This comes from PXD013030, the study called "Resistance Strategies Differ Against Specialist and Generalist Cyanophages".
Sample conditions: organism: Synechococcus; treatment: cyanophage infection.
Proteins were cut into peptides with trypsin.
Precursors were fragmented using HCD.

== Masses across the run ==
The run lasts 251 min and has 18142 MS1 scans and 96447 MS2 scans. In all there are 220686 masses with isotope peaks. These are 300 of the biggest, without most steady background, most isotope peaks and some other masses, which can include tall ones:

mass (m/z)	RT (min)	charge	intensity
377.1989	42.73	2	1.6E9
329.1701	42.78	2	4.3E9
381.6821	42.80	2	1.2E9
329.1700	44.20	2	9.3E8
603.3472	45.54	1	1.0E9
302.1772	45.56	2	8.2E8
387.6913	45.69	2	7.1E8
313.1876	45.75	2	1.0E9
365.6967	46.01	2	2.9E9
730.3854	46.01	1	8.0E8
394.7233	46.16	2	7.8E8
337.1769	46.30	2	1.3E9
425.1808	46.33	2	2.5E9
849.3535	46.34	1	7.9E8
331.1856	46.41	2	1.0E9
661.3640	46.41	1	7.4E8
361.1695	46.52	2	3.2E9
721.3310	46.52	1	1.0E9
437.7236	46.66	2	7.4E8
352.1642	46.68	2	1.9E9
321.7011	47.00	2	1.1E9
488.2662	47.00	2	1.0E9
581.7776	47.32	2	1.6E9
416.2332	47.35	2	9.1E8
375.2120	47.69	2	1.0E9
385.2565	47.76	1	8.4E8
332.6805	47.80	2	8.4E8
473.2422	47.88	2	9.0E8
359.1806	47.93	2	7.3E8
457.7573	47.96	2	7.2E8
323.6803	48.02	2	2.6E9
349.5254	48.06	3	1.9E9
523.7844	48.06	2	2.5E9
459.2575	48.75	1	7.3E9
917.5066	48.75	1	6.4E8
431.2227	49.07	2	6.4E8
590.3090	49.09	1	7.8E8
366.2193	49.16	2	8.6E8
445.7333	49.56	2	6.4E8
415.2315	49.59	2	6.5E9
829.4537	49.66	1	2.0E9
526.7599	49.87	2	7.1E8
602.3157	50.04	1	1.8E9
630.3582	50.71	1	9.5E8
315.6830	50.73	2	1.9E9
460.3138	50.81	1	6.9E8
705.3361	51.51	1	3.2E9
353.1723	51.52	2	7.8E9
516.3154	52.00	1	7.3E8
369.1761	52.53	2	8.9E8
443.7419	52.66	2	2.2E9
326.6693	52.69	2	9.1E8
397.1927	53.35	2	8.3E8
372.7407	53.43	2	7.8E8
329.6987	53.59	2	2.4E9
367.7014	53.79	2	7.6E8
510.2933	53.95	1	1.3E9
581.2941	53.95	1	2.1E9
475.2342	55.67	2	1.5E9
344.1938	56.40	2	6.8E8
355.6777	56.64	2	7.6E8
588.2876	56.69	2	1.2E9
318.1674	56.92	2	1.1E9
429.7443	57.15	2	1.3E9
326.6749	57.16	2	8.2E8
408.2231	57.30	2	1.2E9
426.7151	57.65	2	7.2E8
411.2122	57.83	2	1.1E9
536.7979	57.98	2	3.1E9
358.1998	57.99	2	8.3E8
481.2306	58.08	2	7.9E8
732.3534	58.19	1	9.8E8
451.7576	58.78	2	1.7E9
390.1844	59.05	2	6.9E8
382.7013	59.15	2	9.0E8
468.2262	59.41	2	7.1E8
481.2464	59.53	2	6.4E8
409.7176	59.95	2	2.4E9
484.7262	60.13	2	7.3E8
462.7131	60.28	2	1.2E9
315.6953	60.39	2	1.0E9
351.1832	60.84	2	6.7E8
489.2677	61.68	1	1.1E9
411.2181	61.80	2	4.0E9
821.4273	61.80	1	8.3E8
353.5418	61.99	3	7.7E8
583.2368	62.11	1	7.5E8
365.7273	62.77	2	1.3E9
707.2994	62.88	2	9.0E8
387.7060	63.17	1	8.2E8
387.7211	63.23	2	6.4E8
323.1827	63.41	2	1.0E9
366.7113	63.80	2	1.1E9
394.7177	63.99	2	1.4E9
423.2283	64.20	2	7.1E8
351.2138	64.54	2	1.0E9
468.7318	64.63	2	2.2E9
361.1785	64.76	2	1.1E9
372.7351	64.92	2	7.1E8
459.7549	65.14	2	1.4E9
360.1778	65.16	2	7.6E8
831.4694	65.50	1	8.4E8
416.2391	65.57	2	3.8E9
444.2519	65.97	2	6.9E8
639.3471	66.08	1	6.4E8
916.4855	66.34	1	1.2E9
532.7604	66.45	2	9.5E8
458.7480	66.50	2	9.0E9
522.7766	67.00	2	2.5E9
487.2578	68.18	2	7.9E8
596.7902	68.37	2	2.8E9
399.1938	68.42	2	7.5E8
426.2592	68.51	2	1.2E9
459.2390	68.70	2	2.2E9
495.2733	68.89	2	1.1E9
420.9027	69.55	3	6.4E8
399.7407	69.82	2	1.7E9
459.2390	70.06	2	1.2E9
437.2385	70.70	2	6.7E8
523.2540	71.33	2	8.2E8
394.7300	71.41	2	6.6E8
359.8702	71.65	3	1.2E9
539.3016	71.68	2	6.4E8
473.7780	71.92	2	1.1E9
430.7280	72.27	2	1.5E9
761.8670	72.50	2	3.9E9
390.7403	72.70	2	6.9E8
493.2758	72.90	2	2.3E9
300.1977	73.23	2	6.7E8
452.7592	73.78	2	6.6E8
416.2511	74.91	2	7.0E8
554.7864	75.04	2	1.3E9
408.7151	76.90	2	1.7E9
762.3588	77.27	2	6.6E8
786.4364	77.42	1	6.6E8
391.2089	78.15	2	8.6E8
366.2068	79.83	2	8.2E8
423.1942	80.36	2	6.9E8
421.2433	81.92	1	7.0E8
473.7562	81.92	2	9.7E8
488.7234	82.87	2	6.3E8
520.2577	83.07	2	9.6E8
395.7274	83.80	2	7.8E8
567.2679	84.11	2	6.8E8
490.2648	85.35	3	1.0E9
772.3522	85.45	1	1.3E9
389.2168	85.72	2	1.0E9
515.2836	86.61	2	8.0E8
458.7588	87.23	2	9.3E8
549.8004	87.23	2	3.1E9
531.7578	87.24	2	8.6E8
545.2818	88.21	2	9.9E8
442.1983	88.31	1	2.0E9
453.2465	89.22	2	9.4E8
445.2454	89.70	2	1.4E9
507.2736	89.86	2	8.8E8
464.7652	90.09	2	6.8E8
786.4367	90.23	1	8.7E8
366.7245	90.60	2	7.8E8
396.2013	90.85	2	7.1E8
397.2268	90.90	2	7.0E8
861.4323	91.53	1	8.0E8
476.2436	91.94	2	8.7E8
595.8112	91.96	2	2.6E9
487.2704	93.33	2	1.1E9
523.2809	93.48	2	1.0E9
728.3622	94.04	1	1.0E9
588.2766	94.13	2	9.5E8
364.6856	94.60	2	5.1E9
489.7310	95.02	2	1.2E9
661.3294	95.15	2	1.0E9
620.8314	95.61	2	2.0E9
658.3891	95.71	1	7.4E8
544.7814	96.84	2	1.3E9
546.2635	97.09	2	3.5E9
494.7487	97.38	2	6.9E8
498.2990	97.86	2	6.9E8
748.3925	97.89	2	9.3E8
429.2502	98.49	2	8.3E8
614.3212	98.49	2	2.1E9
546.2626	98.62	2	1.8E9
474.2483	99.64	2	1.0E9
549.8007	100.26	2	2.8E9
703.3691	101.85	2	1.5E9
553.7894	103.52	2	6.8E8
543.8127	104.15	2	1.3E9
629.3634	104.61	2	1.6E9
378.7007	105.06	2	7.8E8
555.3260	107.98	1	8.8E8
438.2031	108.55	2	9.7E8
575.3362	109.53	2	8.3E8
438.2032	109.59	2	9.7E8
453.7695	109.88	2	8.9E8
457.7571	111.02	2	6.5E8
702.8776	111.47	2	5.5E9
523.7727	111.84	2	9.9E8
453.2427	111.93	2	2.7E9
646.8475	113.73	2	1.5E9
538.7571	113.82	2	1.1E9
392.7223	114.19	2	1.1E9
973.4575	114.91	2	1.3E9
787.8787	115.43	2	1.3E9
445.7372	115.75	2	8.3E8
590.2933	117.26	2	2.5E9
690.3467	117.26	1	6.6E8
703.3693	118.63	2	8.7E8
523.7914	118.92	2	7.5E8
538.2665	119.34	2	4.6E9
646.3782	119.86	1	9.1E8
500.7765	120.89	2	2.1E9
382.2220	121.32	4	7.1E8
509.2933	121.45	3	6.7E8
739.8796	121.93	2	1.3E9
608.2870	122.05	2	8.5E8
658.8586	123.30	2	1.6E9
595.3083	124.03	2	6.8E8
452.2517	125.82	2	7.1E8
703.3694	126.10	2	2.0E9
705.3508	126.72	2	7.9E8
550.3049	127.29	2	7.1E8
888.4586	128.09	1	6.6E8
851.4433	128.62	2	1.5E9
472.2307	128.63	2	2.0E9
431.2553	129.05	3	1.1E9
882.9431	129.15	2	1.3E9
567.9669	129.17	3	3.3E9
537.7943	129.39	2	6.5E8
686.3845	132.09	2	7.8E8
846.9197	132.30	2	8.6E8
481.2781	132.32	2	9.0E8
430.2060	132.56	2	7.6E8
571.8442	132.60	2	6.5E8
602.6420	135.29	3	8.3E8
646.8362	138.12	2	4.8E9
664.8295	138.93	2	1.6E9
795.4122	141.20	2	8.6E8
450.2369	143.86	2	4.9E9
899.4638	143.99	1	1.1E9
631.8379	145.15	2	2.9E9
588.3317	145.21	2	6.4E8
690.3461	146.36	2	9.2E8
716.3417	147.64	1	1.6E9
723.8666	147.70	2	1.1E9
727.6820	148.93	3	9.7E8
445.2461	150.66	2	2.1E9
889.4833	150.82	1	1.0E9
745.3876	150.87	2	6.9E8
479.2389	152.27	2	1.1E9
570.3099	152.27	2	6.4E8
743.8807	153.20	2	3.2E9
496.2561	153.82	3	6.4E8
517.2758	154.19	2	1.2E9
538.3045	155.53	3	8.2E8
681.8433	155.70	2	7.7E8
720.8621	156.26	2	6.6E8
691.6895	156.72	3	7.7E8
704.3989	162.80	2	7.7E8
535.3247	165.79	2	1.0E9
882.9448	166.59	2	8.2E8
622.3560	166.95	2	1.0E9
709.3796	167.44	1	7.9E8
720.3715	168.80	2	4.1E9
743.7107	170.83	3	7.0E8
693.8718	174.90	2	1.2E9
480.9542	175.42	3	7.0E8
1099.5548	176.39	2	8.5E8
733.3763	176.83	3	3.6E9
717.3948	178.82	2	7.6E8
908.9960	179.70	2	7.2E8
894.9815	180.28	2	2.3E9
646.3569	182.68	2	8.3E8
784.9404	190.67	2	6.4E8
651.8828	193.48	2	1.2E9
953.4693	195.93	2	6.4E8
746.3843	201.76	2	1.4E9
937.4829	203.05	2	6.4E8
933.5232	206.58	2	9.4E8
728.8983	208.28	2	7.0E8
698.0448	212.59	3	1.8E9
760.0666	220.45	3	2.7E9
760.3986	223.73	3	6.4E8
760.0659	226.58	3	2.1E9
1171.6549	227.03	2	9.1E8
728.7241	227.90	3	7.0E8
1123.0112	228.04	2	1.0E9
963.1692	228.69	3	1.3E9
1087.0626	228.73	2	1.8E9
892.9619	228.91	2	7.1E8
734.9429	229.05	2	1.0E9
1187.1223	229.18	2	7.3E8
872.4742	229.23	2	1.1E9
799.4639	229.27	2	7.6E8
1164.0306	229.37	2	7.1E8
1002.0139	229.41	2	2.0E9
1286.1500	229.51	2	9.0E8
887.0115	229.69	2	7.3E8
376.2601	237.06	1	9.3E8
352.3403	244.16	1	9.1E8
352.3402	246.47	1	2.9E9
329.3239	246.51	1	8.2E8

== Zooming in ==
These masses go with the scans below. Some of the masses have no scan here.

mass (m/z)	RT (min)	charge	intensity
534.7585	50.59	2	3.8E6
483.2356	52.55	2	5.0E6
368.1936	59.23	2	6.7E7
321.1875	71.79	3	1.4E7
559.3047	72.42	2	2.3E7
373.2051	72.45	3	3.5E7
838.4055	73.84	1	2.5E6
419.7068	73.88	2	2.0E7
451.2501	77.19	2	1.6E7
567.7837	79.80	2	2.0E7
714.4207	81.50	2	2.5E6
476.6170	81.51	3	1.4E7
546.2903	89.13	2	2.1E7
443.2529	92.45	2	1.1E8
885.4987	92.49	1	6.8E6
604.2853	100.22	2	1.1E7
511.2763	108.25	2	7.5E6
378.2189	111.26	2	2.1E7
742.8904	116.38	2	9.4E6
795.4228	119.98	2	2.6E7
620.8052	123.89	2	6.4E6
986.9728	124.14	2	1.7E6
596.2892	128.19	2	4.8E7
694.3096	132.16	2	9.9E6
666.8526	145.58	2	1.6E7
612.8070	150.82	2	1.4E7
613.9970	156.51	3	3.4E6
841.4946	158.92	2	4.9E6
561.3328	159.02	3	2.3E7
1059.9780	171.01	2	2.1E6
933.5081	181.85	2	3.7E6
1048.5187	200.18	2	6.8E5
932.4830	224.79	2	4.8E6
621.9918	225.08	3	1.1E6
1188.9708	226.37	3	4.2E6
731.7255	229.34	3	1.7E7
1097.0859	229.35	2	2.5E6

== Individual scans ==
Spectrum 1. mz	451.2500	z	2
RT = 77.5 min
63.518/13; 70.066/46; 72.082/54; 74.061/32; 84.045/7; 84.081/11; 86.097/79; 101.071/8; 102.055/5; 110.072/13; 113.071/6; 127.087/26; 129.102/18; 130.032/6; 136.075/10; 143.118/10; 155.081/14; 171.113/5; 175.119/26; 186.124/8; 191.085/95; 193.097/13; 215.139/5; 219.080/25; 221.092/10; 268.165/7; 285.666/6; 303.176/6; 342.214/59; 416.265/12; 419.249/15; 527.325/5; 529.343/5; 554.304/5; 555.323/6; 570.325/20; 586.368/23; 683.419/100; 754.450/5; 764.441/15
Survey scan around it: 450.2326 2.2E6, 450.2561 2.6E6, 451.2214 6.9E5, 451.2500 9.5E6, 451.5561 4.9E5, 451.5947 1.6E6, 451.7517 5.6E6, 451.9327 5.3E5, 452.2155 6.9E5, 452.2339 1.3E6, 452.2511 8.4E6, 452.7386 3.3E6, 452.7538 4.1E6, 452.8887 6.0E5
Matches: {"M(ox)APGIIQR": "99%"}
What each peak is:
ion	m/z
y(1)	175.119
y(2)	303.176
y(3)	416.265
y(4)	529.343
y(5)	586.368
y(6)	683.419
y(6)++	342.214
y(7)	754.450
b(2)	219.080
b(2)-CH4SO	155.081
a(2)	191.085
parent-CH4SO++	419.249
int(GI-CO)	143.118
int(GI)	171.113
int(PGI)	268.165
imm. P	70.066
imm. Q-NH3	84.045
imm. L/I	86.097
imm. Q	101.071

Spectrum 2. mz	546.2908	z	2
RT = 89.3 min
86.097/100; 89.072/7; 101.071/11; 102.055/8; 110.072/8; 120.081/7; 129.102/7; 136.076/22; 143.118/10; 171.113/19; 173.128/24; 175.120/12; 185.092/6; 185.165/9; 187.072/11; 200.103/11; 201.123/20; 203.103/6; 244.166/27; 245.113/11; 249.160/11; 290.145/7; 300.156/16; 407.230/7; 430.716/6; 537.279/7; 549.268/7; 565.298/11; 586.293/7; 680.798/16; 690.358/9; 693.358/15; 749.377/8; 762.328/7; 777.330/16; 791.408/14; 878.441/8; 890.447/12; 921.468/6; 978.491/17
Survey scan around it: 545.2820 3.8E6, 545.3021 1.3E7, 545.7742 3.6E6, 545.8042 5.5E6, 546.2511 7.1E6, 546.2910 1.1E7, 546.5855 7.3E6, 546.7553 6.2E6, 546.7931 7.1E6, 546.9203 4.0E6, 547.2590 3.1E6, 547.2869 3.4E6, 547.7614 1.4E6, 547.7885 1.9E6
Matches: {"LGEVQSAYPK": "99%"}
What each peak is:
ion	m/z
y(2)	244.166
y(3)	407.230
y(5)	565.298
y(6)	693.358
y(8)	921.468
y(9)	978.491
b(2)	171.113
b(3)	300.156
y(1)-H2O	129.102
a(2)	143.118
parent-H2O++	537.279
int(GE)	187.072
imm. L/I	86.097
imm. Q	101.071
imm. E	102.055
imm. Y	136.076

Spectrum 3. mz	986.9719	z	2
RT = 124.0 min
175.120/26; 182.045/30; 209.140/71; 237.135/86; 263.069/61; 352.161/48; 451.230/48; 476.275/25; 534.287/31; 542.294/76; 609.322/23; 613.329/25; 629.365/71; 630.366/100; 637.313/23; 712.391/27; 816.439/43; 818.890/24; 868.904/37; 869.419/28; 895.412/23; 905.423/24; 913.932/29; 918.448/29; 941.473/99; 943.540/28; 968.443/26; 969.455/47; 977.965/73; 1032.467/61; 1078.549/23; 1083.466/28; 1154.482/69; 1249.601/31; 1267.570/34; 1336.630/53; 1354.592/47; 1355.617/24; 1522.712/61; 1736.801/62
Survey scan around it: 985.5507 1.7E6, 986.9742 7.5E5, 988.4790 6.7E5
Matches: {"HVDVWSGNHPFYTGTQK": "99%"}
What each peak is:
ion	m/z
y(5)	534.287
y(8)	941.473
y(9)	1078.549
y(11)	1249.601
y(12)	1336.630
y(13)	1522.712
y(15)	1736.801
y(15)++	868.904
y(16)++	918.448
b(2)	237.135
b(3)	352.161
b(4)	451.230
b(5)	637.313
b(8)	895.412
b(9)	1032.467
b(16)++	913.932
a(2)	209.140
parent-H2O++	977.965

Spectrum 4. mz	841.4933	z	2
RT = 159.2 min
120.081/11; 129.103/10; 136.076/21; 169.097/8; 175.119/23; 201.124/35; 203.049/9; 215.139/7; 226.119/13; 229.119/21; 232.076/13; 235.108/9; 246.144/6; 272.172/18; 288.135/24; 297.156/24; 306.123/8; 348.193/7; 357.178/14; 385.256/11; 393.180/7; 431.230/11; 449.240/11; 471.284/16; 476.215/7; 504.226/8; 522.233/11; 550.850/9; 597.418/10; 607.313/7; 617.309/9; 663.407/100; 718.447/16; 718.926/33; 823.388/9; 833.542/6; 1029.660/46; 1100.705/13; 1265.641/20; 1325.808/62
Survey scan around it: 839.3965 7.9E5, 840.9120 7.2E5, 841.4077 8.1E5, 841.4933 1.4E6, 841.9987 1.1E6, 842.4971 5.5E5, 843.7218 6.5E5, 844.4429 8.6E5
Matches: {"DIQPQAPVHVLVIPR": "99%"}
What each peak is:
ion	m/z
y(1)	175.119
y(2)	272.172
y(3)	385.256
y(7)	833.542
y(9)	1029.660
y(10)	1100.705
y(10)++	550.850
y(12)	1325.808
y(12)++	663.407
b(2)	229.119
b(3)	357.178
y(13)-NH3++	718.926
a(2)	201.124
int(AP)	169.097
int(QP)	226.119
int(PQA)	297.156

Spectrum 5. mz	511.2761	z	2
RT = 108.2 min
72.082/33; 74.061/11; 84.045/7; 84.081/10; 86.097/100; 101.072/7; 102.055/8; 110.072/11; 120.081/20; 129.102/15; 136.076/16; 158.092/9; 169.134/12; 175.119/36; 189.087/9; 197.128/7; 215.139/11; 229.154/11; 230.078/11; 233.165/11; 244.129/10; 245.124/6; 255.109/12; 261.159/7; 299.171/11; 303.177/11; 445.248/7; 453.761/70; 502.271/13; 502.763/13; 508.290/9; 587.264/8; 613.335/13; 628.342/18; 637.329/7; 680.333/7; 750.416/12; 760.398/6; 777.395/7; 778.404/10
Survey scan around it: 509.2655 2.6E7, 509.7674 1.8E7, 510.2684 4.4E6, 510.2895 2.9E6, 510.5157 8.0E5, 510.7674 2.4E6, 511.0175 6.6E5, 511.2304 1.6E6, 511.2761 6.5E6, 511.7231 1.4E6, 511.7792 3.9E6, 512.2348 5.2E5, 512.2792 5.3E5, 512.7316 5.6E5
Matches: {"DRLEVFSR": "99%"}
What each peak is:
ion	m/z
y(1)	175.119
y(4)	508.290
y(5)	637.329
y(6)	750.416
y(7)++	453.761
b(5)	613.335
b(6)	760.398
y(1)-NH3	158.092
y(2)-NH3	245.124
y(7)-NH3++	445.248
b(2)-NH3	255.109
parent-H2O++	502.271
parent-NH3++	502.763
imm. V	72.082
imm. E-H2O	84.045
imm. L/I	86.097
imm. E	102.055
imm. F	120.081

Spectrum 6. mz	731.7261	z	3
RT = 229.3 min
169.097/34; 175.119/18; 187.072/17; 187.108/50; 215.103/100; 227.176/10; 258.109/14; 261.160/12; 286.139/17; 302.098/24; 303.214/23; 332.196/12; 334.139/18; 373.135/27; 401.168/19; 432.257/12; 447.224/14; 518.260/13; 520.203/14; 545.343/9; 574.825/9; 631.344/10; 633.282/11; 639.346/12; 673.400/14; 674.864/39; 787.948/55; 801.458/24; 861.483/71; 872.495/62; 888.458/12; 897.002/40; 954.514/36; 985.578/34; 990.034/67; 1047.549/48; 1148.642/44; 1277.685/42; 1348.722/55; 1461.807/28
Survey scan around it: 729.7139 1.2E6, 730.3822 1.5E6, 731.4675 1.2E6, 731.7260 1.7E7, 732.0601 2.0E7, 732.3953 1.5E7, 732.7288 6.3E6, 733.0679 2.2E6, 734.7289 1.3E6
Matches: {"VDADAFLLAEYIAQQLEKR": "99%"}
What each peak is:
ion	m/z
y(1)	175.119
y(2)	303.214
y(3)	432.257
y(4)	545.343
y(5)	673.400
y(6)	801.458
y(7)	872.495
y(8)	985.578
y(9)	1148.642
y(9)++	574.825
y(10)	1277.685
y(10)++	639.346
y(11)	1348.722
y(11)++	674.864
y(12)	1461.807
y(13)++	787.948
y(14)++	861.483
y(15)++	897.002
y(16)++	954.514
y(17)++	990.034
y(18)++	1047.549
b(2)	215.103
b(3)	286.139
b(4)	401.168
a(2)	187.108
int(DA)	187.072
int(LL)	227.176
int(ADA)	258.109
int(FL)	261.160
int(DAD)	302.098
int(AFL)	332.196
int(DAF)	334.139
int(DADA)	373.135
int(DAFL)	447.224

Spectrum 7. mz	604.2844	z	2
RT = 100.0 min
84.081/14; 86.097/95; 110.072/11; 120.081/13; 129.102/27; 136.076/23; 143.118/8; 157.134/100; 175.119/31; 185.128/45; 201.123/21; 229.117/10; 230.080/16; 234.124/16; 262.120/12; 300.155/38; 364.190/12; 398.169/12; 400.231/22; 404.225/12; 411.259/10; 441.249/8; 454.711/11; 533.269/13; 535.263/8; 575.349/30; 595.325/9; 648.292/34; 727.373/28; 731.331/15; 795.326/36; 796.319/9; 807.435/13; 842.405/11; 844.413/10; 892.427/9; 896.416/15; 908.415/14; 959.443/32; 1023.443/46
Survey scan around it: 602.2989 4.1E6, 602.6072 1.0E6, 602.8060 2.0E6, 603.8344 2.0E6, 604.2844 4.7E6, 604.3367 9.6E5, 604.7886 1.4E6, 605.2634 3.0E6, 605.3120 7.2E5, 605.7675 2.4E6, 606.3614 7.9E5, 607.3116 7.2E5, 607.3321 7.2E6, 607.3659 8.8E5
Matches: {"AIDLM(ox)DESAAR": "99%"}
What each peak is:
ion	m/z
y(1)	175.119
y(4)	404.225
y(5)	533.269
y(6)	648.292
y(7)	795.326
y(7)++	398.169
y(8)	908.415
y(8)++	454.711
y(9)	1023.443
b(2)	185.128
b(3)	300.155
y(7)-CH4SO	731.331
y(8)-CH4SO	844.413
y(9)-CH4SO	959.443
a(2)	157.134
int(ID-CO)	201.123
int(ID)	229.117
imm. L/I	86.097

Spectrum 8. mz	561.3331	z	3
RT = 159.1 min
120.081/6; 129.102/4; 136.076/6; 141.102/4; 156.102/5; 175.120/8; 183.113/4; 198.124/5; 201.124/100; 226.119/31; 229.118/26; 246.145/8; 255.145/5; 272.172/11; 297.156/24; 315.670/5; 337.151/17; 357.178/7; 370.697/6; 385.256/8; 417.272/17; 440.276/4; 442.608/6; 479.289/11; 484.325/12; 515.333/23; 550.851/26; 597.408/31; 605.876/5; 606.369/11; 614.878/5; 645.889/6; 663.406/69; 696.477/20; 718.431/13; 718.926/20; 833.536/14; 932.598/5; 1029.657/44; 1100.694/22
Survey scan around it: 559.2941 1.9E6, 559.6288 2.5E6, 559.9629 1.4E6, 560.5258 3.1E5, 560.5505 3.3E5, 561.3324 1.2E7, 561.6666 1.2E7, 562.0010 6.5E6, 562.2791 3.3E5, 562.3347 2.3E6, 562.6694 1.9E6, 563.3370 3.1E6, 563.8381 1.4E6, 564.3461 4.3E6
Same neutral mass as scan 4, in a different charge state and at about the same time. Shared peaks include that scan's y(1), y(2), y(3), y(7), y(9), y(10), y(10)++ and y(12)++.
Matches: {"DIQPQAPVHVLVIPR": "99%"}
What each peak is:
ion	m/z
y(1)	175.120
y(2)	272.172
y(3)	385.256
y(4)	484.325
y(5)	597.408
y(6)	696.477
y(7)	833.536
y(7)++	417.272
y(8)	932.598
y(9)	1029.657
y(9)++	515.333
y(10)	1100.694
y(10)++	550.851
y(11)++	614.878
y(12)++	663.406
y(12)+++	442.608
b(2)	229.118
b(3)	357.178
y(2)-NH3	255.145
y(11)-NH3++	606.369
y(13)-NH3++	718.926
a(2)	201.124
int(QP-CO)	198.124
int(QP)	226.119
int(PQA)	297.156

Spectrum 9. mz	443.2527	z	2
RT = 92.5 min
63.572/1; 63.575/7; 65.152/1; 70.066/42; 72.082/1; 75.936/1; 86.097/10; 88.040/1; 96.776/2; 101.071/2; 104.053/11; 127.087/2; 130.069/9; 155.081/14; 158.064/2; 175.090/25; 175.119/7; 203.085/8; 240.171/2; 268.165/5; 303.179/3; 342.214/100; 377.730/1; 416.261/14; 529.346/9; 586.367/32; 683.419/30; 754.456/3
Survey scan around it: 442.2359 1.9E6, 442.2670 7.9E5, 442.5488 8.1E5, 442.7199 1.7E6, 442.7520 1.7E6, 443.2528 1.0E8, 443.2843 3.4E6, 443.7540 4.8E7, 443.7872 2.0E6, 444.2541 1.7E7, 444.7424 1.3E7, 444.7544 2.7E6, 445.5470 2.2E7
Compared with scan 1, this peptide measures about 15.99 Da lighter. Shared peaks include scan 1's y(1), y(2), y(3), y(4), y(5), y(6), y(6)++ and y(7). Moved by the same mass: scan 1's b(2) to 203.085.
Matches: {"MAPGIIQR": "99%"}
What each peak is:
ion	m/z
y(1)	175.119
y(2)	303.179
y(3)	416.261
y(4)	529.346
y(5)	586.367
y(6)	683.419
y(6)++	342.214
y(7)	754.456
y(7)++	377.730
b(2)	203.085
a(2)	175.090
int(PG-CO)	127.087
int(PG)	155.081
int(PGI)	268.165
imm. P	70.066
imm. L/I	86.097
imm. Q	101.071
imm. M	104.053

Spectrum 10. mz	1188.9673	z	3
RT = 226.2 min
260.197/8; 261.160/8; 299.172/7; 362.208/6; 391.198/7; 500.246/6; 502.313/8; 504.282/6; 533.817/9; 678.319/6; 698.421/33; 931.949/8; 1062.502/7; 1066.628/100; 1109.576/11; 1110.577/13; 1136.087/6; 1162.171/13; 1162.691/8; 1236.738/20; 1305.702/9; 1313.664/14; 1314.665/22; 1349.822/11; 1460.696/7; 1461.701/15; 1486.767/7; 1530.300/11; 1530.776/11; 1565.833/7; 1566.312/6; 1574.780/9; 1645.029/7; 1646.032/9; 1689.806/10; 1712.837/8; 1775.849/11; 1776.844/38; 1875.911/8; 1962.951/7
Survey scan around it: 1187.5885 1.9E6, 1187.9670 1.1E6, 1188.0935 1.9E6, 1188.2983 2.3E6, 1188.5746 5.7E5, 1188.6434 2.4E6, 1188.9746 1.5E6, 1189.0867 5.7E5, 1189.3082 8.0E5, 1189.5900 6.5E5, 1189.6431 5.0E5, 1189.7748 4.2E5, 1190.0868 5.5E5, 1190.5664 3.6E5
Matches: {"IFSNASTEFGADPNTHIDPVVLGLPGTLPVLNQK picked at isotope +3": "40%", "IFSNASTEFGADPN(deam)THIDPVVLGLPGTLPVLNQK picked at isotope +2": "15%"}
Either deamidation, or the instrument picked a heavier isotope.
What each peak is for the leading candidate:
ion	m/z
y(6)	698.421
y(10)	1066.628
y(10)++	533.817
y(12)	1236.738
y(13)	1349.822
y(16)	1645.029
b(2)	261.160
b(30)++	1530.776
y(11)-NH3	1162.691
int(PNTHID)	678.319
y(16) 13C	1646.032

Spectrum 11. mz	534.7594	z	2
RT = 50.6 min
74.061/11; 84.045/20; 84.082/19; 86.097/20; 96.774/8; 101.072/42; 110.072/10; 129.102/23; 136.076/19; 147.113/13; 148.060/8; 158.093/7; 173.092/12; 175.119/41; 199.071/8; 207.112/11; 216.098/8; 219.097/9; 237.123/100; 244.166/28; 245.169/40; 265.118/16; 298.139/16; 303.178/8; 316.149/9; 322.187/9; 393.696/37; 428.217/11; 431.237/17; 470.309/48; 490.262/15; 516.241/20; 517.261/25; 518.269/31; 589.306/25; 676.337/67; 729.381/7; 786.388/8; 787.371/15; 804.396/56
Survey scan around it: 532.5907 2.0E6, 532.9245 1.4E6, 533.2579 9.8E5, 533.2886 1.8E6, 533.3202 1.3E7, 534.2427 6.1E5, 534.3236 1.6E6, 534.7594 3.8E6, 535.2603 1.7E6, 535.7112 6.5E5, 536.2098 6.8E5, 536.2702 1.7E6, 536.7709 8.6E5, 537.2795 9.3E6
Matches: {"TYQSASGAGAR": "99%"}
What each peak is:
ion	m/z
y(1)	175.119
y(3)	303.178
y(5)	431.237
y(6)	518.269
y(7)	589.306
y(8)	676.337
y(9)	804.396
b(2)	265.118
y(1)-NH3	158.093
y(9)-H2O	786.388
y(9)-NH3	787.371
y(9)-H2O++	393.696
a(1)	74.061
a(2)	237.123
int(QS)	216.098
imm. Q-NH3	84.045
imm. Q	101.072
imm. Y	136.076

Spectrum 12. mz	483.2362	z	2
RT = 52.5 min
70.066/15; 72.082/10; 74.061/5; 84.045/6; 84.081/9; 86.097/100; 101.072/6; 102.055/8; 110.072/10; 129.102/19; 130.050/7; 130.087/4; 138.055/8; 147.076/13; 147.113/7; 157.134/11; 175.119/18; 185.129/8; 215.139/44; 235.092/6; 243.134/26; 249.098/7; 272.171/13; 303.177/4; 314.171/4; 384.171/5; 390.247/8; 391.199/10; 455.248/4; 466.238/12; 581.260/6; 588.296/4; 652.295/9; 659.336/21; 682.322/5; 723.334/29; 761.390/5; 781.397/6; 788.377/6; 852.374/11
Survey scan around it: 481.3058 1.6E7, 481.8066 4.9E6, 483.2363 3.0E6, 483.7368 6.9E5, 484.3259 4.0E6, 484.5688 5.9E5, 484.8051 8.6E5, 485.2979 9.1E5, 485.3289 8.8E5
Matches: {"IEAADAM(ox)TK": "99%"}
What each peak is:
ion	m/z
y(1)	147.113
y(5)	581.260
y(6)	652.295
y(7)	723.334
y(8)	852.374
b(2)	243.134
b(3)	314.171
y(1)-H2O	129.102
y(1)-NH3	130.087
y(6)-CH4SO	588.296
y(7)-CH4SO	659.336
y(8)-CH4SO	788.377
a(2)	215.139
imm. T	74.061
imm. E-H2O	84.045
imm. K-NH3	84.081
imm. L/I	86.097
imm. E	102.055

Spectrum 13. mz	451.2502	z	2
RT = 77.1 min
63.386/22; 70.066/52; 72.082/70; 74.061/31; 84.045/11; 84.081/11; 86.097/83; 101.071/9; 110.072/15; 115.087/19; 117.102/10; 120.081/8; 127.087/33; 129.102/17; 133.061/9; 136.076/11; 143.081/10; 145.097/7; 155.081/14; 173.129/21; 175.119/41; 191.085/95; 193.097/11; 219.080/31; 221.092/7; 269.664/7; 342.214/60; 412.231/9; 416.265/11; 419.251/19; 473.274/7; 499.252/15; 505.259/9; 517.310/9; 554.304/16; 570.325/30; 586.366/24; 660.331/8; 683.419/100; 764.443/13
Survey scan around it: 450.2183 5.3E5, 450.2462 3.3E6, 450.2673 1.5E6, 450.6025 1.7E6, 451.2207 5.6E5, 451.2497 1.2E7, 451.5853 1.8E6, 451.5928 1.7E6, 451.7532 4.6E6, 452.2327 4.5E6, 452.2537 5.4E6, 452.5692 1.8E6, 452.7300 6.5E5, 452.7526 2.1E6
Same precursor as scan 1 and at about the same time. The peaks in common include that scan's b(2), y(1), y(3), y(5), y(6) and y(6)++.
Matches: {"M(ox)APGIIQR": "95%"}
What each peak is:
ion	m/z
y(1)	175.119
y(3)	416.265
y(5)	586.366
y(6)	683.419
y(6)++	342.214
b(2)	219.080
b(2)-CH4SO	155.081
a(2)	191.085
parent-CH4SO++	419.251
imm. P	70.066
imm. Q-NH3	84.045
imm. L/I	86.097
imm. Q	101.071

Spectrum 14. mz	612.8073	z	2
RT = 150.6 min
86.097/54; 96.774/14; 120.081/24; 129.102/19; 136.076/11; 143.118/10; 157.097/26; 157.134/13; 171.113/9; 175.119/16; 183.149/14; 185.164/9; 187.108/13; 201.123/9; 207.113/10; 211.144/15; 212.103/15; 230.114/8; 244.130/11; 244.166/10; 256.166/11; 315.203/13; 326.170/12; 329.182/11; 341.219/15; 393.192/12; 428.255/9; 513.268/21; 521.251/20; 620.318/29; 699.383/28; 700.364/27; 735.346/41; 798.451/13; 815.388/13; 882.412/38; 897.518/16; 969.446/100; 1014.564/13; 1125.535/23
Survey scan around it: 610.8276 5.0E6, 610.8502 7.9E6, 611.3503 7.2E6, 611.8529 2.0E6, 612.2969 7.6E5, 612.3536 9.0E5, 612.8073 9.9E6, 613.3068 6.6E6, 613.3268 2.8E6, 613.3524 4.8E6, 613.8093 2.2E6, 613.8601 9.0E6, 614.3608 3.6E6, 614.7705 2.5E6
Matches: {"VGVSFDVQSMR": "99%"}
What each peak is:
ion	m/z
y(1)	175.119
y(3)	393.192
y(4)	521.251
y(5)	620.318
y(6)	735.346
y(7)	882.412
y(8)	969.446
y(10)	1125.535
b(2)	157.097
b(3)	256.166
b(8)-NH3	815.388
a(2)	129.102
int(VS)	187.108
int(GVS)	244.130
imm. F	120.081

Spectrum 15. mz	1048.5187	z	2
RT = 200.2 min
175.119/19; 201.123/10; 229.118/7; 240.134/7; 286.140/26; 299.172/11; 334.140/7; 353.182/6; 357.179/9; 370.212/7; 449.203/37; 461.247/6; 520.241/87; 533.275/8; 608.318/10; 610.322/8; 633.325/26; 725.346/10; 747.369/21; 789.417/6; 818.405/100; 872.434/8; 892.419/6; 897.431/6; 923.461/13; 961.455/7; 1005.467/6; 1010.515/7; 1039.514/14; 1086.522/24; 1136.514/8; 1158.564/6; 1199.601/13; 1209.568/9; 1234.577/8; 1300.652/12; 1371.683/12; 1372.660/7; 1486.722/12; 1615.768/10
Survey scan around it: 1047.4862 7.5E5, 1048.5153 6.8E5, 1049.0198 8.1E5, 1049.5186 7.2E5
Matches: {"(pyro)-QLQKEDATIYSEVFATNR": "99%"}
What each peak is:
ion	m/z
y(1)	175.119
y(4)	461.247
y(5)	608.318
y(8)	923.461
y(9)	1086.522
y(10)	1199.601
y(11)	1300.652
y(12)	1371.683
y(13)	1486.722
y(14)	1615.768
y(15)++	872.434
b(3)	353.182
b(5)	610.322
b(6)	725.346
b(8)	897.431
b(9)	1010.515
b(14)++	818.405
b(17)++	961.455
parent-H2O++	1039.514
int(EV-CO)	201.123
int(EV)	229.118

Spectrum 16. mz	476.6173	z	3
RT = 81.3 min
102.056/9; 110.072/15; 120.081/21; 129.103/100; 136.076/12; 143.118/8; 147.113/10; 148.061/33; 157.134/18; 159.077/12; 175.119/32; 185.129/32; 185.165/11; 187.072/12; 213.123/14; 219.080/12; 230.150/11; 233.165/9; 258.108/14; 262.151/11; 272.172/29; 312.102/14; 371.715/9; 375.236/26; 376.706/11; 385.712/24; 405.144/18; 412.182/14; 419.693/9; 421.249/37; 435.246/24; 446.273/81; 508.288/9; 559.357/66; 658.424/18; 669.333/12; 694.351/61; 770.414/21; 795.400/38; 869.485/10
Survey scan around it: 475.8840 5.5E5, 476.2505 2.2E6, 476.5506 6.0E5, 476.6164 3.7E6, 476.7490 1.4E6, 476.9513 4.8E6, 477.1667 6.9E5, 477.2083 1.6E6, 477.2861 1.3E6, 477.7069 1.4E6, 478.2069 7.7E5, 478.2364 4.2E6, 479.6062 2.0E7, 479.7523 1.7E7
Matches: {"TRKPTGEVLAISR": "99%"}
What each peak is:
ion	m/z
y(1)	175.119
y(2)	262.151
y(3)	375.236
y(4)	446.273
y(5)	559.357
y(6)	658.424
b(7)	770.414
b(7)++	385.712
b(8)	869.485
b(8)++	435.246
b(7)-H2O++	376.706
imm. E	102.056

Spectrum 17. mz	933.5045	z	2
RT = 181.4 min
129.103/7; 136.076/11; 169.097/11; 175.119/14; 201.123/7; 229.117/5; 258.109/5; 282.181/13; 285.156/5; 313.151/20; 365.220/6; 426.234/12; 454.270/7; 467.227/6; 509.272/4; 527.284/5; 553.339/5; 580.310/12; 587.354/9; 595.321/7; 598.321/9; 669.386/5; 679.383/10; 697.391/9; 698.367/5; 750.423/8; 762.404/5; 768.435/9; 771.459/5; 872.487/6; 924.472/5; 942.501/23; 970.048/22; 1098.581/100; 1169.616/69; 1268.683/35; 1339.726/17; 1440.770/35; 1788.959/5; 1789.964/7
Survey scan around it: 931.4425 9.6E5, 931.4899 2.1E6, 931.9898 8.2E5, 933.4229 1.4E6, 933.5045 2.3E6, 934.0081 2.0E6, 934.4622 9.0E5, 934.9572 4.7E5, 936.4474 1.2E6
Matches: {"GSPAITAVAPVEVAAEDIR": "90%"}
What each peak is:
ion	m/z
y(1)	175.119
y(10)	1098.581
y(11)	1169.616
y(12)	1268.683
y(13)	1339.726
y(14)	1440.770
b(4)	313.151
b(5)	426.234
b(6)	527.284
b(7)	598.321
b(8)	697.391
b(6)-H2O	509.272
b(7)-H2O	580.310
b(8)-H2O	679.383
b(9)-H2O	750.423
a(4)	285.156
int(PA)	169.097
int(VE-CO)	201.123
int(VE)	229.117
int(PAI)	282.181
int(PAITA)	454.270
int(PAITAV)	553.339

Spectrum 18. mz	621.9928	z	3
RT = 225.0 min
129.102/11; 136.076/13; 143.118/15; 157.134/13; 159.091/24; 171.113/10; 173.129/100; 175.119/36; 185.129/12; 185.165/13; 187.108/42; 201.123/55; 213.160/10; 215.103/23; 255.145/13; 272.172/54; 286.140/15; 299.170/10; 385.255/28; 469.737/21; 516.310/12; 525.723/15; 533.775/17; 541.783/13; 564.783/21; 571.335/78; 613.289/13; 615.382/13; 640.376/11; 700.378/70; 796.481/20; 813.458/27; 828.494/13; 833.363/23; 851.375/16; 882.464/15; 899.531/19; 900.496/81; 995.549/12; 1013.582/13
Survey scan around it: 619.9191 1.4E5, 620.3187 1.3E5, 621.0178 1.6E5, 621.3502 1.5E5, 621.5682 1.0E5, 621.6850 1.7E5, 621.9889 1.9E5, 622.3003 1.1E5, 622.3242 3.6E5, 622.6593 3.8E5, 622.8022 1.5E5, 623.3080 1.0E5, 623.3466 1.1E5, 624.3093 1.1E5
Matches: {"TVFTSDEAISLEWLPR": "99%"}
What each peak is:
ion	m/z
y(1)	175.119
y(2)	272.172
y(3)	385.255
y(4)	571.335
y(5)	700.378
y(6)	813.458
y(7)	900.496
y(8)	1013.582
b(2)	201.123
b(8)	851.375
y(2)-NH3	255.145
b(8)-H2O	833.363
a(2)	173.129
int(AI-CO)	157.134
int(AI)	185.129
imm. W	159.091

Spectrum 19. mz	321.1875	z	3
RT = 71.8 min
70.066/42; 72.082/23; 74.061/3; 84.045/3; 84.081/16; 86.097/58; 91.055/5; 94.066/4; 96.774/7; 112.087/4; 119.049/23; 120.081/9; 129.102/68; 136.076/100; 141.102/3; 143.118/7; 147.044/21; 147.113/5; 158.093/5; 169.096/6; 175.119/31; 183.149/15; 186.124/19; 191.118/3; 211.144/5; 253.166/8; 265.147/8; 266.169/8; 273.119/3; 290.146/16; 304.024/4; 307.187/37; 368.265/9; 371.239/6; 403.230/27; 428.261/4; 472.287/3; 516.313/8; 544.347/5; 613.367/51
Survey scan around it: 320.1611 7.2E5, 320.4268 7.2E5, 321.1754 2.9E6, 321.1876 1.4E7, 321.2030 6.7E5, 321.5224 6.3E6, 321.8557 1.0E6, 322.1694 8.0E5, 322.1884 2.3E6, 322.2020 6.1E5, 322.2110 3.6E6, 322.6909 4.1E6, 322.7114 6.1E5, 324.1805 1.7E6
Matches: {"YGKPILDR": "50%", "YGKPIIDR": "50%"}
The sequence fits with Ile and with Leu.
What each peak is for the leading candidate:
ion	m/z
y(1)	175.119
y(2)	290.146
y(3)	403.230
y(4)	516.313
y(5)	613.367
y(5)++	307.187
y(1)-NH3	158.093
y(2)-NH3	273.119
int(PI-CO)	183.149
int(GK)	186.124
int(PI)	211.144
imm. P	70.066
imm. K-NH3	84.081
imm. L/I	86.097
imm. R-NH3	112.087
imm. Y	136.076

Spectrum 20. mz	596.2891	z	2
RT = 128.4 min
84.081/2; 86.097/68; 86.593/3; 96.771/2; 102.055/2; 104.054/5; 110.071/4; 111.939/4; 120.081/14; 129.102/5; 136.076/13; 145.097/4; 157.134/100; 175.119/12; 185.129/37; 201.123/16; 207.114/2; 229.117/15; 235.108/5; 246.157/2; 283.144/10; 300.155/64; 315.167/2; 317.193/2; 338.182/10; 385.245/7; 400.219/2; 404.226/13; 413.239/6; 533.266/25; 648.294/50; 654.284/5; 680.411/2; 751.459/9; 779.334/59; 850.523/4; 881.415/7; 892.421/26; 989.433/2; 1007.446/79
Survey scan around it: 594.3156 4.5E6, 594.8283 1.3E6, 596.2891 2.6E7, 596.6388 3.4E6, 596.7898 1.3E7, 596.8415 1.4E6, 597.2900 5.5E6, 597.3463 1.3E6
Relative to scan 7, this peptide measures about 15.99 Da lighter. The peaks in common include scan 7's b(2), b(3), y(1), y(4), y(5) and y(6). Moved by the same mass: scan 7's y(7) to 779.334, y(8) to 892.421, y(9) to 1007.446.
Matches: {"AIDLMDESAAR": "99%"}
What each peak is:
ion	m/z
y(1)	175.119
y(2)	246.157
y(3)	317.193
y(4)	404.226
y(5)	533.266
y(6)	648.294
y(7)	779.334
y(8)	892.421
y(9)	1007.446
b(2)	185.129
b(3)	300.155
b(4)	413.239
y(9)-H2O	989.433
a(2)	157.134
a(4)	385.245
int(ID-CO)	201.123
int(ID)	229.117
imm. L/I	86.097
imm. E	102.055
imm. M	104.054

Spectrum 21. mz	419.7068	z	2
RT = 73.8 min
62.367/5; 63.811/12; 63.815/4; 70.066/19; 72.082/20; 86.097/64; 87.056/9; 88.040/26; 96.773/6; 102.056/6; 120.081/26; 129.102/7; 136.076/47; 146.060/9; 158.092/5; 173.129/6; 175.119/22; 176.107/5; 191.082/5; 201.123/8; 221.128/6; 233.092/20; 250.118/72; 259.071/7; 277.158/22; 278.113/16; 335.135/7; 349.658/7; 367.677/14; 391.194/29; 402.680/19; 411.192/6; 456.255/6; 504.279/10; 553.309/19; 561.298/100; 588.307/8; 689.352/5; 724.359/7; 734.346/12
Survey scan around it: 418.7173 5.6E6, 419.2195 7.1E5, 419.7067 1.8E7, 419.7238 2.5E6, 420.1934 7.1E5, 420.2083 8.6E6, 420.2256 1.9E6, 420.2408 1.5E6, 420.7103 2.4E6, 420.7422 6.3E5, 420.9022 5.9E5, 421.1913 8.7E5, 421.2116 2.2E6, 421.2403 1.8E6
Matches: {"NYGISER": "95%", "NYGLSER": "5%"}
The sequence fits with Ile and with Leu.
What each peak is for the leading candidate:
ion	m/z
y(1)	175.119
y(3)	391.194
y(4)	504.279
y(5)	561.298
y(6)	724.359
b(2)	278.113
b(3)	335.135
y(1)-NH3	158.092
a(1)	87.056
a(2)	250.118
parent-NH3++	411.192
int(IS-CO)	173.129
int(IS)	201.123
imm. L/I	86.097
imm. E	102.056
imm. Y	136.076

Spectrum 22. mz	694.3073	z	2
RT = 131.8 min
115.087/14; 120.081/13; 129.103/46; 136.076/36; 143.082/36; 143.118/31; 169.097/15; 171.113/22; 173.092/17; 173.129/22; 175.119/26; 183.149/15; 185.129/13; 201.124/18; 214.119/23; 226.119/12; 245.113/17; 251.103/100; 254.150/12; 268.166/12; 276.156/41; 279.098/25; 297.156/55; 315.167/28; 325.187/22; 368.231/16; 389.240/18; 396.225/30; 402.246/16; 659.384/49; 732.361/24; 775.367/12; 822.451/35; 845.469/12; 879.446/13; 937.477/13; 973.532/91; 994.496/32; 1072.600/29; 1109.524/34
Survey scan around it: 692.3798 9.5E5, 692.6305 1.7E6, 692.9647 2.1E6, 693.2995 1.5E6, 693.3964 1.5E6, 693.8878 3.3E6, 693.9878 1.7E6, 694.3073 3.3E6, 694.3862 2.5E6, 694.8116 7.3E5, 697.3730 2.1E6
Matches: {"DYDGDYGTVLNR": "90%"}
What each peak is:
ion	m/z
y(1)	175.119
y(3)	402.246
y(6)	659.384
y(7)	822.451
y(8)	937.477
y(9)	994.496
y(10)	1109.524
b(2)	279.098
a(2)	251.103
imm. Y	136.076

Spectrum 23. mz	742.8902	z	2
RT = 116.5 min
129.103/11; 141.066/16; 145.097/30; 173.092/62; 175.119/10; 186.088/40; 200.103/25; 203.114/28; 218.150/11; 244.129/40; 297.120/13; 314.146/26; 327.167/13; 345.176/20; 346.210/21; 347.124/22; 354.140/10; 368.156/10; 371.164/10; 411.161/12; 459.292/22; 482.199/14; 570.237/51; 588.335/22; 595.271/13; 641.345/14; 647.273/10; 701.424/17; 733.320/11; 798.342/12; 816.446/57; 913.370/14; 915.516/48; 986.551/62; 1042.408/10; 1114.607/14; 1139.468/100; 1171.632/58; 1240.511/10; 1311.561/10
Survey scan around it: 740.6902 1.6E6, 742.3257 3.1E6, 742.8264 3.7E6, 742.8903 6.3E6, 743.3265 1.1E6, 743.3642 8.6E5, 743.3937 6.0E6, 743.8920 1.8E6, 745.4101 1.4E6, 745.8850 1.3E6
Matches: {"GGAQGQAVDIEIQAK": "99%"}
What each peak is:
ion	m/z
y(2)	218.150
y(3)	346.210
y(4)	459.292
y(5)	588.335
y(6)	701.424
y(7)	816.446
y(8)	915.516
y(9)	986.551
y(10)	1114.607
y(11)	1171.632
b(3)	186.088
b(4)	314.146
b(5)	371.164
y(1)-H2O	129.103
y(12)-H2O++	641.345
b(4)-NH3	297.120
b(5)-NH3	354.140
b(6)-NH3	482.199
int(AQ)	200.103

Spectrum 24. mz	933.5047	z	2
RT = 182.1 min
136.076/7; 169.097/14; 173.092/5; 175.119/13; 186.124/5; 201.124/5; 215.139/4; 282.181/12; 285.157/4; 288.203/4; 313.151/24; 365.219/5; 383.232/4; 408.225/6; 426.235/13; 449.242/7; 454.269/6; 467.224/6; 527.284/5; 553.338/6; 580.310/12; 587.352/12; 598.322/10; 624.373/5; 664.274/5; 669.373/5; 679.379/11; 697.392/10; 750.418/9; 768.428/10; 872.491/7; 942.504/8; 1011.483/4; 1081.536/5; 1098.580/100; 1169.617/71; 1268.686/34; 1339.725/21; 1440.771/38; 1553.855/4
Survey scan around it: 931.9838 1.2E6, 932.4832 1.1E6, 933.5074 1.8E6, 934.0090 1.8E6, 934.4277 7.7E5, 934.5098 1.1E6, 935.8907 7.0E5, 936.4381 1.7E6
Same precursor as scan 17. Recurring here: that scan's b(7), b(8), y(1), y(10), y(11), y(12), y(13) and y(14).
Matches: {"GSPAITAVAPVEVAAEDIR": "90%"}
What each peak is:
ion	m/z
y(1)	175.119
y(2)	288.203
y(10)	1098.580
y(11)	1169.617
y(12)	1268.686
y(13)	1339.725
y(14)	1440.771
y(15)	1553.855
b(4)	313.151
b(5)	426.235
b(6)	527.284
b(7)	598.322
b(8)	697.392
b(9)	768.428
b(5)-H2O	408.225
b(7)-H2O	580.310
b(8)-H2O	679.379
b(9)-H2O	750.418
a(4)	285.157
int(PA)	169.097
int(TA)	173.092
int(IT)	215.139
int(PAI)	282.181
int(PAIT)	383.232
int(PAITA)	454.269
int(PAITAV)	553.338

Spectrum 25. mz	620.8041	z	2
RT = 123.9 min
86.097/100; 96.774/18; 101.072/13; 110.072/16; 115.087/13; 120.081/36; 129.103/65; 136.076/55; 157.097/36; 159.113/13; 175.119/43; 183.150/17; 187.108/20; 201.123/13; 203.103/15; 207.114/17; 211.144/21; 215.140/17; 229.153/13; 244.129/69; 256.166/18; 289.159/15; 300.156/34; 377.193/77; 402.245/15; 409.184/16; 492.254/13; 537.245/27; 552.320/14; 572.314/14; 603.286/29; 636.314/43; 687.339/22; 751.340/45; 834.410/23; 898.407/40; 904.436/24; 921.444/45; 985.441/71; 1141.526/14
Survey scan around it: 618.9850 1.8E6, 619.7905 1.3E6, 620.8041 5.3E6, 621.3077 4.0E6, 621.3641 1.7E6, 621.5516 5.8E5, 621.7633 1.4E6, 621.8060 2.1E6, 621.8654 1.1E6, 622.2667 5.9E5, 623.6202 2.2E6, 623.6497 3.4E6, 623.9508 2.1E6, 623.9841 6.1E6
Compared with scan 14, the neutral mass is about 15.99 Da heavier. The peaks in common include scan 14's b(2), b(3) and y(1). Shifted by that mass: that scan's y(3) to 409.184, y(4) to 537.245, y(5) to 636.314, y(6) to 751.340, y(7) to 898.407.
Matches: {"VGVSFDVQSM(ox)R": "99%"}
What each peak is:
ion	m/z
y(1)	175.119
y(3)	409.184
y(4)	537.245
y(5)	636.314
y(6)	751.340
y(7)	898.407
y(8)	985.441
y(10)	1141.526
b(2)	157.097
b(3)	256.166
y(5)-CH4SO	572.314
y(6)-CH4SO	687.339
y(7)-CH4SO	834.410
y(8)-CH4SO	921.444
a(2)	129.103
int(GVS)	244.129
imm. Q	101.072
imm. F	120.081

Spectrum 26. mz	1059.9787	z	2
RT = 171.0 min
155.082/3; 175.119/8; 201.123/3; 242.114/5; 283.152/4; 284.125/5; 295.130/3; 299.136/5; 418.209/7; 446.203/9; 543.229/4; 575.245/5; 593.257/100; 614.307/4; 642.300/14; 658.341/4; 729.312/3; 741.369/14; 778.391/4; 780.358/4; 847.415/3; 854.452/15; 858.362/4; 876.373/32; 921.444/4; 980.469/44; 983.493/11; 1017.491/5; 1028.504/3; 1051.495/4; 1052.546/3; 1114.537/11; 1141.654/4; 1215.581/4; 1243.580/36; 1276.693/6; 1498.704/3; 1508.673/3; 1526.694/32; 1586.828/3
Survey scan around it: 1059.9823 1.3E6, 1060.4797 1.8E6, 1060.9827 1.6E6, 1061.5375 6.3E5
Matches: {"GQYGHVVIEMEPGEPGSGFE": "90%"}
What each peak is:
ion	m/z
y(2)	295.130
y(6)	593.257
y(9)	876.373
b(5)	543.229
b(6)	642.300
b(7)	741.369
b(8)	854.452
b(9)	983.493
b(10)	1114.537
b(11)	1243.580
b(14)	1526.694
y(6)-H2O	575.245
y(9)-H2O	858.362
b(14)-H2O	1508.673
a(6)	614.307
a(11)	1215.581
a(14)	1498.704
int(PG)	155.082
int(PGS)	242.114
int(EPG)	284.125
int(PGSG)	299.136
int(PGSGF)	446.203

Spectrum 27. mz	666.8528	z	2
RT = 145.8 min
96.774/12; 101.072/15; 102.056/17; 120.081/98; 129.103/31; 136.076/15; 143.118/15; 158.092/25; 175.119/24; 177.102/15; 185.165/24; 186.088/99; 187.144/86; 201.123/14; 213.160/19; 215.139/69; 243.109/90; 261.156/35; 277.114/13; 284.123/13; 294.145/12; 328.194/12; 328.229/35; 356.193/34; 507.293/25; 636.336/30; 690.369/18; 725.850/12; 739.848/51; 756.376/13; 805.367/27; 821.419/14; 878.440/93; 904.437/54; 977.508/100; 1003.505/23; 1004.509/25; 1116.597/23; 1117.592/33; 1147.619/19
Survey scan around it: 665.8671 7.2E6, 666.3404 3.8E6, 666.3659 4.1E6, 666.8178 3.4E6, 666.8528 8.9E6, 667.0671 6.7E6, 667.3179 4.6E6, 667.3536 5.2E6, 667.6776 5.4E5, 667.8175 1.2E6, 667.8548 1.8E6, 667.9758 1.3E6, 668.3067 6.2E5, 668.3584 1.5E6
Matches: {"NAGIVGMTVSEVR": "99%"}
What each peak is:
ion	m/z
y(1)	175.119
y(7)	821.419
y(8)	878.440
y(9)	977.508
y(11)	1147.619
b(2)	186.088
b(3)	243.109
b(4)	356.193
a(2)	158.092
imm. E	102.056

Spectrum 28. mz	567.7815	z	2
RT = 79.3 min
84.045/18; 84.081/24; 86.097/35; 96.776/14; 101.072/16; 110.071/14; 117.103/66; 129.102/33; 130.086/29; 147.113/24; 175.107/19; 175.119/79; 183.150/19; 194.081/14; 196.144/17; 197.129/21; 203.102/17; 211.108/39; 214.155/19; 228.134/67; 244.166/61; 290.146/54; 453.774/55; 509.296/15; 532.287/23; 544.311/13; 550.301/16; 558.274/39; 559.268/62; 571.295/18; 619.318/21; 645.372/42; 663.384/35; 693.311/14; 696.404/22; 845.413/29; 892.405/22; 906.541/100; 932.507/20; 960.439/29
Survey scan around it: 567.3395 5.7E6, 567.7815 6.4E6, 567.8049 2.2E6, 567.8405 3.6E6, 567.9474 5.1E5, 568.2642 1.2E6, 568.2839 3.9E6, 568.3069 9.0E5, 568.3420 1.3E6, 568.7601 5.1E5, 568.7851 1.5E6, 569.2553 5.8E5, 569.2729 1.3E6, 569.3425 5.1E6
Matches: {"RESFVPEDR": "45%"}
What each peak is:
ion	m/z
y(1)	175.119
y(2)	290.146
b(5)	619.318
b(7)	845.413
b(8)	960.439
parent-NH3++	559.268
imm. E-H2O	84.045

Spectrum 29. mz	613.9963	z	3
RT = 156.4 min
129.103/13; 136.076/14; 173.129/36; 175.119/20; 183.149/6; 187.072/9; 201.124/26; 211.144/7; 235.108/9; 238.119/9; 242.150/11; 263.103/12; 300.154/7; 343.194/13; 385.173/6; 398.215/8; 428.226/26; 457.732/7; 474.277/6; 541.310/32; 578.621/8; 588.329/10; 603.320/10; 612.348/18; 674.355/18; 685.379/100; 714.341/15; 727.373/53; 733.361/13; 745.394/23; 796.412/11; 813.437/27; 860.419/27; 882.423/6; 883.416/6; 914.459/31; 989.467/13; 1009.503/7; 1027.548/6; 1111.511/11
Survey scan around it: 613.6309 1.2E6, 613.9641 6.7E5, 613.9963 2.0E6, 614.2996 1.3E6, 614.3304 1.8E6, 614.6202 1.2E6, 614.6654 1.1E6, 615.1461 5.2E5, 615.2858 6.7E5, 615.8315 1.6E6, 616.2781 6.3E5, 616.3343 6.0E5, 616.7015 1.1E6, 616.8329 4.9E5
Matches: {"SLDKLQNDIQPWQVR": "70%", "SLDKIQNDIQPWQVR": "20%"}
The sequence fits with Ile and with Leu.
What each peak is for the leading candidate:
ion	m/z
y(1)	175.119
y(4)	588.329
y(6)	813.437
b(2)	201.124
b(8)	914.459
b(8)++	457.732
b(9)	1027.548
y(6)-NH3	796.412
a(2)	173.129
int(LQ)	242.150

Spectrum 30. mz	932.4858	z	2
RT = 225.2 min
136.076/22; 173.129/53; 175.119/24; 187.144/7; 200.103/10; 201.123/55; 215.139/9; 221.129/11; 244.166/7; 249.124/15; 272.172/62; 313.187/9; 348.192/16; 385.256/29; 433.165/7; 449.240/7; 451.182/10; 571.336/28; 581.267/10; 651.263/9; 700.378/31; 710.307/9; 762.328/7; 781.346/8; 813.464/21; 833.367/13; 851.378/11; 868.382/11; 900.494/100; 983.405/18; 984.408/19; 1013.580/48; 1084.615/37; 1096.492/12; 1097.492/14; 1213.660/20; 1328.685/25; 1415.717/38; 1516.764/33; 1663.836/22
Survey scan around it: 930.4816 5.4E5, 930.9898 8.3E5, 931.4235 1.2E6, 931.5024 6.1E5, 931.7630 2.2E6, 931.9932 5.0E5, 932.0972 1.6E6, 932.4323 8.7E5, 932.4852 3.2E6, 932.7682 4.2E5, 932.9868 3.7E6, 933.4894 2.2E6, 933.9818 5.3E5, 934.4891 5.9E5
The same neutral mass as scan 18, in a different charge state and at about the same time. The peaks in common include scan 18's y(1), y(2), y(3), y(4), y(5), y(6), y(7) and y(8).
Matches: {"TVFTSDEAISLEWLPR": "90%"}
What each peak is:
ion	m/z
y(1)	175.119
y(2)	272.172
y(3)	385.256
y(4)	571.336
y(5)	700.378
y(6)	813.464
y(7)	900.494
y(8)	1013.580
y(9)	1084.615
y(10)	1213.660
y(11)	1328.685
y(12)	1415.717
y(13)	1516.764
y(14)	1663.836
b(2)	201.123
b(3)	348.192
b(4)	449.240
b(8)	851.378
b(7)-H2O	762.328
b(8)-H2O	833.367
a(2)	173.129
int(FT-CO)	221.129
int(FT)	249.124
int(FTSD)	451.182

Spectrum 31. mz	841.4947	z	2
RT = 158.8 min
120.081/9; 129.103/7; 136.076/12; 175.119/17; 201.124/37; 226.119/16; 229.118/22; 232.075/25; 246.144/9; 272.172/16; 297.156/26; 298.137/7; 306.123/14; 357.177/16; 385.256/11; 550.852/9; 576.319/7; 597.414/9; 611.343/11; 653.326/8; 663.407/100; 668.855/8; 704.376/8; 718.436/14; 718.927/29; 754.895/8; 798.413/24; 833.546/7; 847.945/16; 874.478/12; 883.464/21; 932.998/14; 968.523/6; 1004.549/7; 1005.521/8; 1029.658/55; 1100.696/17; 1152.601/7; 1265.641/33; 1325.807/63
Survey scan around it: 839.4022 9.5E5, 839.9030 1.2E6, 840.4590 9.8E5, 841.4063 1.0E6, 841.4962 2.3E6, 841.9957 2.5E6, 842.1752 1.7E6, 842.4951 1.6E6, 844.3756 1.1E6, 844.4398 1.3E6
The same neutral mass as scan 8, at another charge and at about the same time. Recurring here: that scan's y(1), y(2), y(3), y(5), y(9), y(10), y(10)++ and y(12)++.
Matches: {"DIQPQAPVHVLVIPR": "99%"}
What each peak is:
ion	m/z
y(1)	175.119
y(2)	272.172
y(3)	385.256
y(5)	597.414
y(9)	1029.658
y(10)	1100.696
y(10)++	550.852
y(12)	1325.807
y(12)++	663.407
b(2)	229.118
b(3)	357.177
b(6)	653.326
y(13)-NH3++	718.927
a(2)	201.124
int(QP)	226.119
int(PQA)	297.156

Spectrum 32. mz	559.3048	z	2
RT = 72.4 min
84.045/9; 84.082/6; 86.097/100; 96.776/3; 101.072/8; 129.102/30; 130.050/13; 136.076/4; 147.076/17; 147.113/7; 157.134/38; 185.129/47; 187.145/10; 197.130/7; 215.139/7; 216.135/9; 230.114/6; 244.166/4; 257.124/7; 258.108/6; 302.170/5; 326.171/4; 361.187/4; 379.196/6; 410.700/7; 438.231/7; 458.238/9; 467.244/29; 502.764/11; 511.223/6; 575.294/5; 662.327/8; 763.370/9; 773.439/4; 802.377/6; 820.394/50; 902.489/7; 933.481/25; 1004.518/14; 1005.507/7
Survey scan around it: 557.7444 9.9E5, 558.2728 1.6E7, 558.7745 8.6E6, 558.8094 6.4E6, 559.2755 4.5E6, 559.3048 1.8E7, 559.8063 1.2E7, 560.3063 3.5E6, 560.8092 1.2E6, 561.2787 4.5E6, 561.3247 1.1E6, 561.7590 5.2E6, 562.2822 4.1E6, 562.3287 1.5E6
Matches: {"IAIGTSHGAYK": "99%"}
What each peak is:
ion	m/z
y(1)	147.113
y(4)	438.231
y(5)	575.294
y(6)	662.327
y(7)	763.370
y(8)	820.394
y(8)++	410.700
y(9)	933.481
y(9)++	467.244
y(10)	1004.518
y(10)++	502.764
b(2)	185.129
y(1)-H2O	129.102
y(8)-H2O	802.377
y(9)-H2O++	458.238
a(2)	157.134
imm. K-NH3	84.082
imm. L/I	86.097
imm. Y	136.076

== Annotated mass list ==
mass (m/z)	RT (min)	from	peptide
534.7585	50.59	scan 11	TYQSASGAGAR
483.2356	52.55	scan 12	IEAADAM(ox)TK
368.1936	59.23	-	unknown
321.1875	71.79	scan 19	YGKPILDR (I or L uncertain)
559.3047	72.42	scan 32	IAIGTSHGAYK
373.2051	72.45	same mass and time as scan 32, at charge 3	IAIGTSHGAYK
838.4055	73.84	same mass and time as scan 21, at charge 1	NYGISER
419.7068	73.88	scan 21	NYGISER
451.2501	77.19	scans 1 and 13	M(ox)APGIIQR
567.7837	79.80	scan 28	RESFVPEDR (only a guess)
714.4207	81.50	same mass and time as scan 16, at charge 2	TRKPTGEVLAISR
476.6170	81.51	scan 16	TRKPTGEVLAISR
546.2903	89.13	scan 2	LGEVQSAYPK
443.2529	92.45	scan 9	MAPGIIQR
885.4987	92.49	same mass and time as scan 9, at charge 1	MAPGIIQR
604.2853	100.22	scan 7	AIDLM(ox)DESAAR
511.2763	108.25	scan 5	DRLEVFSR
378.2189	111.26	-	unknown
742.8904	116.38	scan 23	GGAQGQAVDIEIQAK
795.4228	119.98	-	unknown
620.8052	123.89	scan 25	VGVSFDVQSM(ox)R
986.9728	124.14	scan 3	HVDVWSGNHPFYTGTQK
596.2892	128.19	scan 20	AIDLMDESAAR
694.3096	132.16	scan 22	DYDGDYGTVLNR
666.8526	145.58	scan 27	NAGIVGMTVSEVR
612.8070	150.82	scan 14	VGVSFDVQSMR
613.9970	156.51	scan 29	SLDKLQNDIQPWQVR (I or L uncertain)
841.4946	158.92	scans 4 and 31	DIQPQAPVHVLVIPR
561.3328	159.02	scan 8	DIQPQAPVHVLVIPR
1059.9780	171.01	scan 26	GQYGHVVIEMEPGEPGSGFE
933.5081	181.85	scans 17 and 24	GSPAITAVAPVEVAAEDIR
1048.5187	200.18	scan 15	(pyro)-QLQKEDATIYSEVFATNR
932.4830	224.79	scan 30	TVFTSDEAISLEWLPR
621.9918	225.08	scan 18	TVFTSDEAISLEWLPR
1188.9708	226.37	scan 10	IFSNASTEFGADPNTHIDPVVLGLPGTLPVLNQK picked at isotope +3 (only a guess)
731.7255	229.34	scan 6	VDADAFLLAEYIAQQLEKR
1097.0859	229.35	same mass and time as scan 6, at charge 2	VDADAFLLAEYIAQQLEKR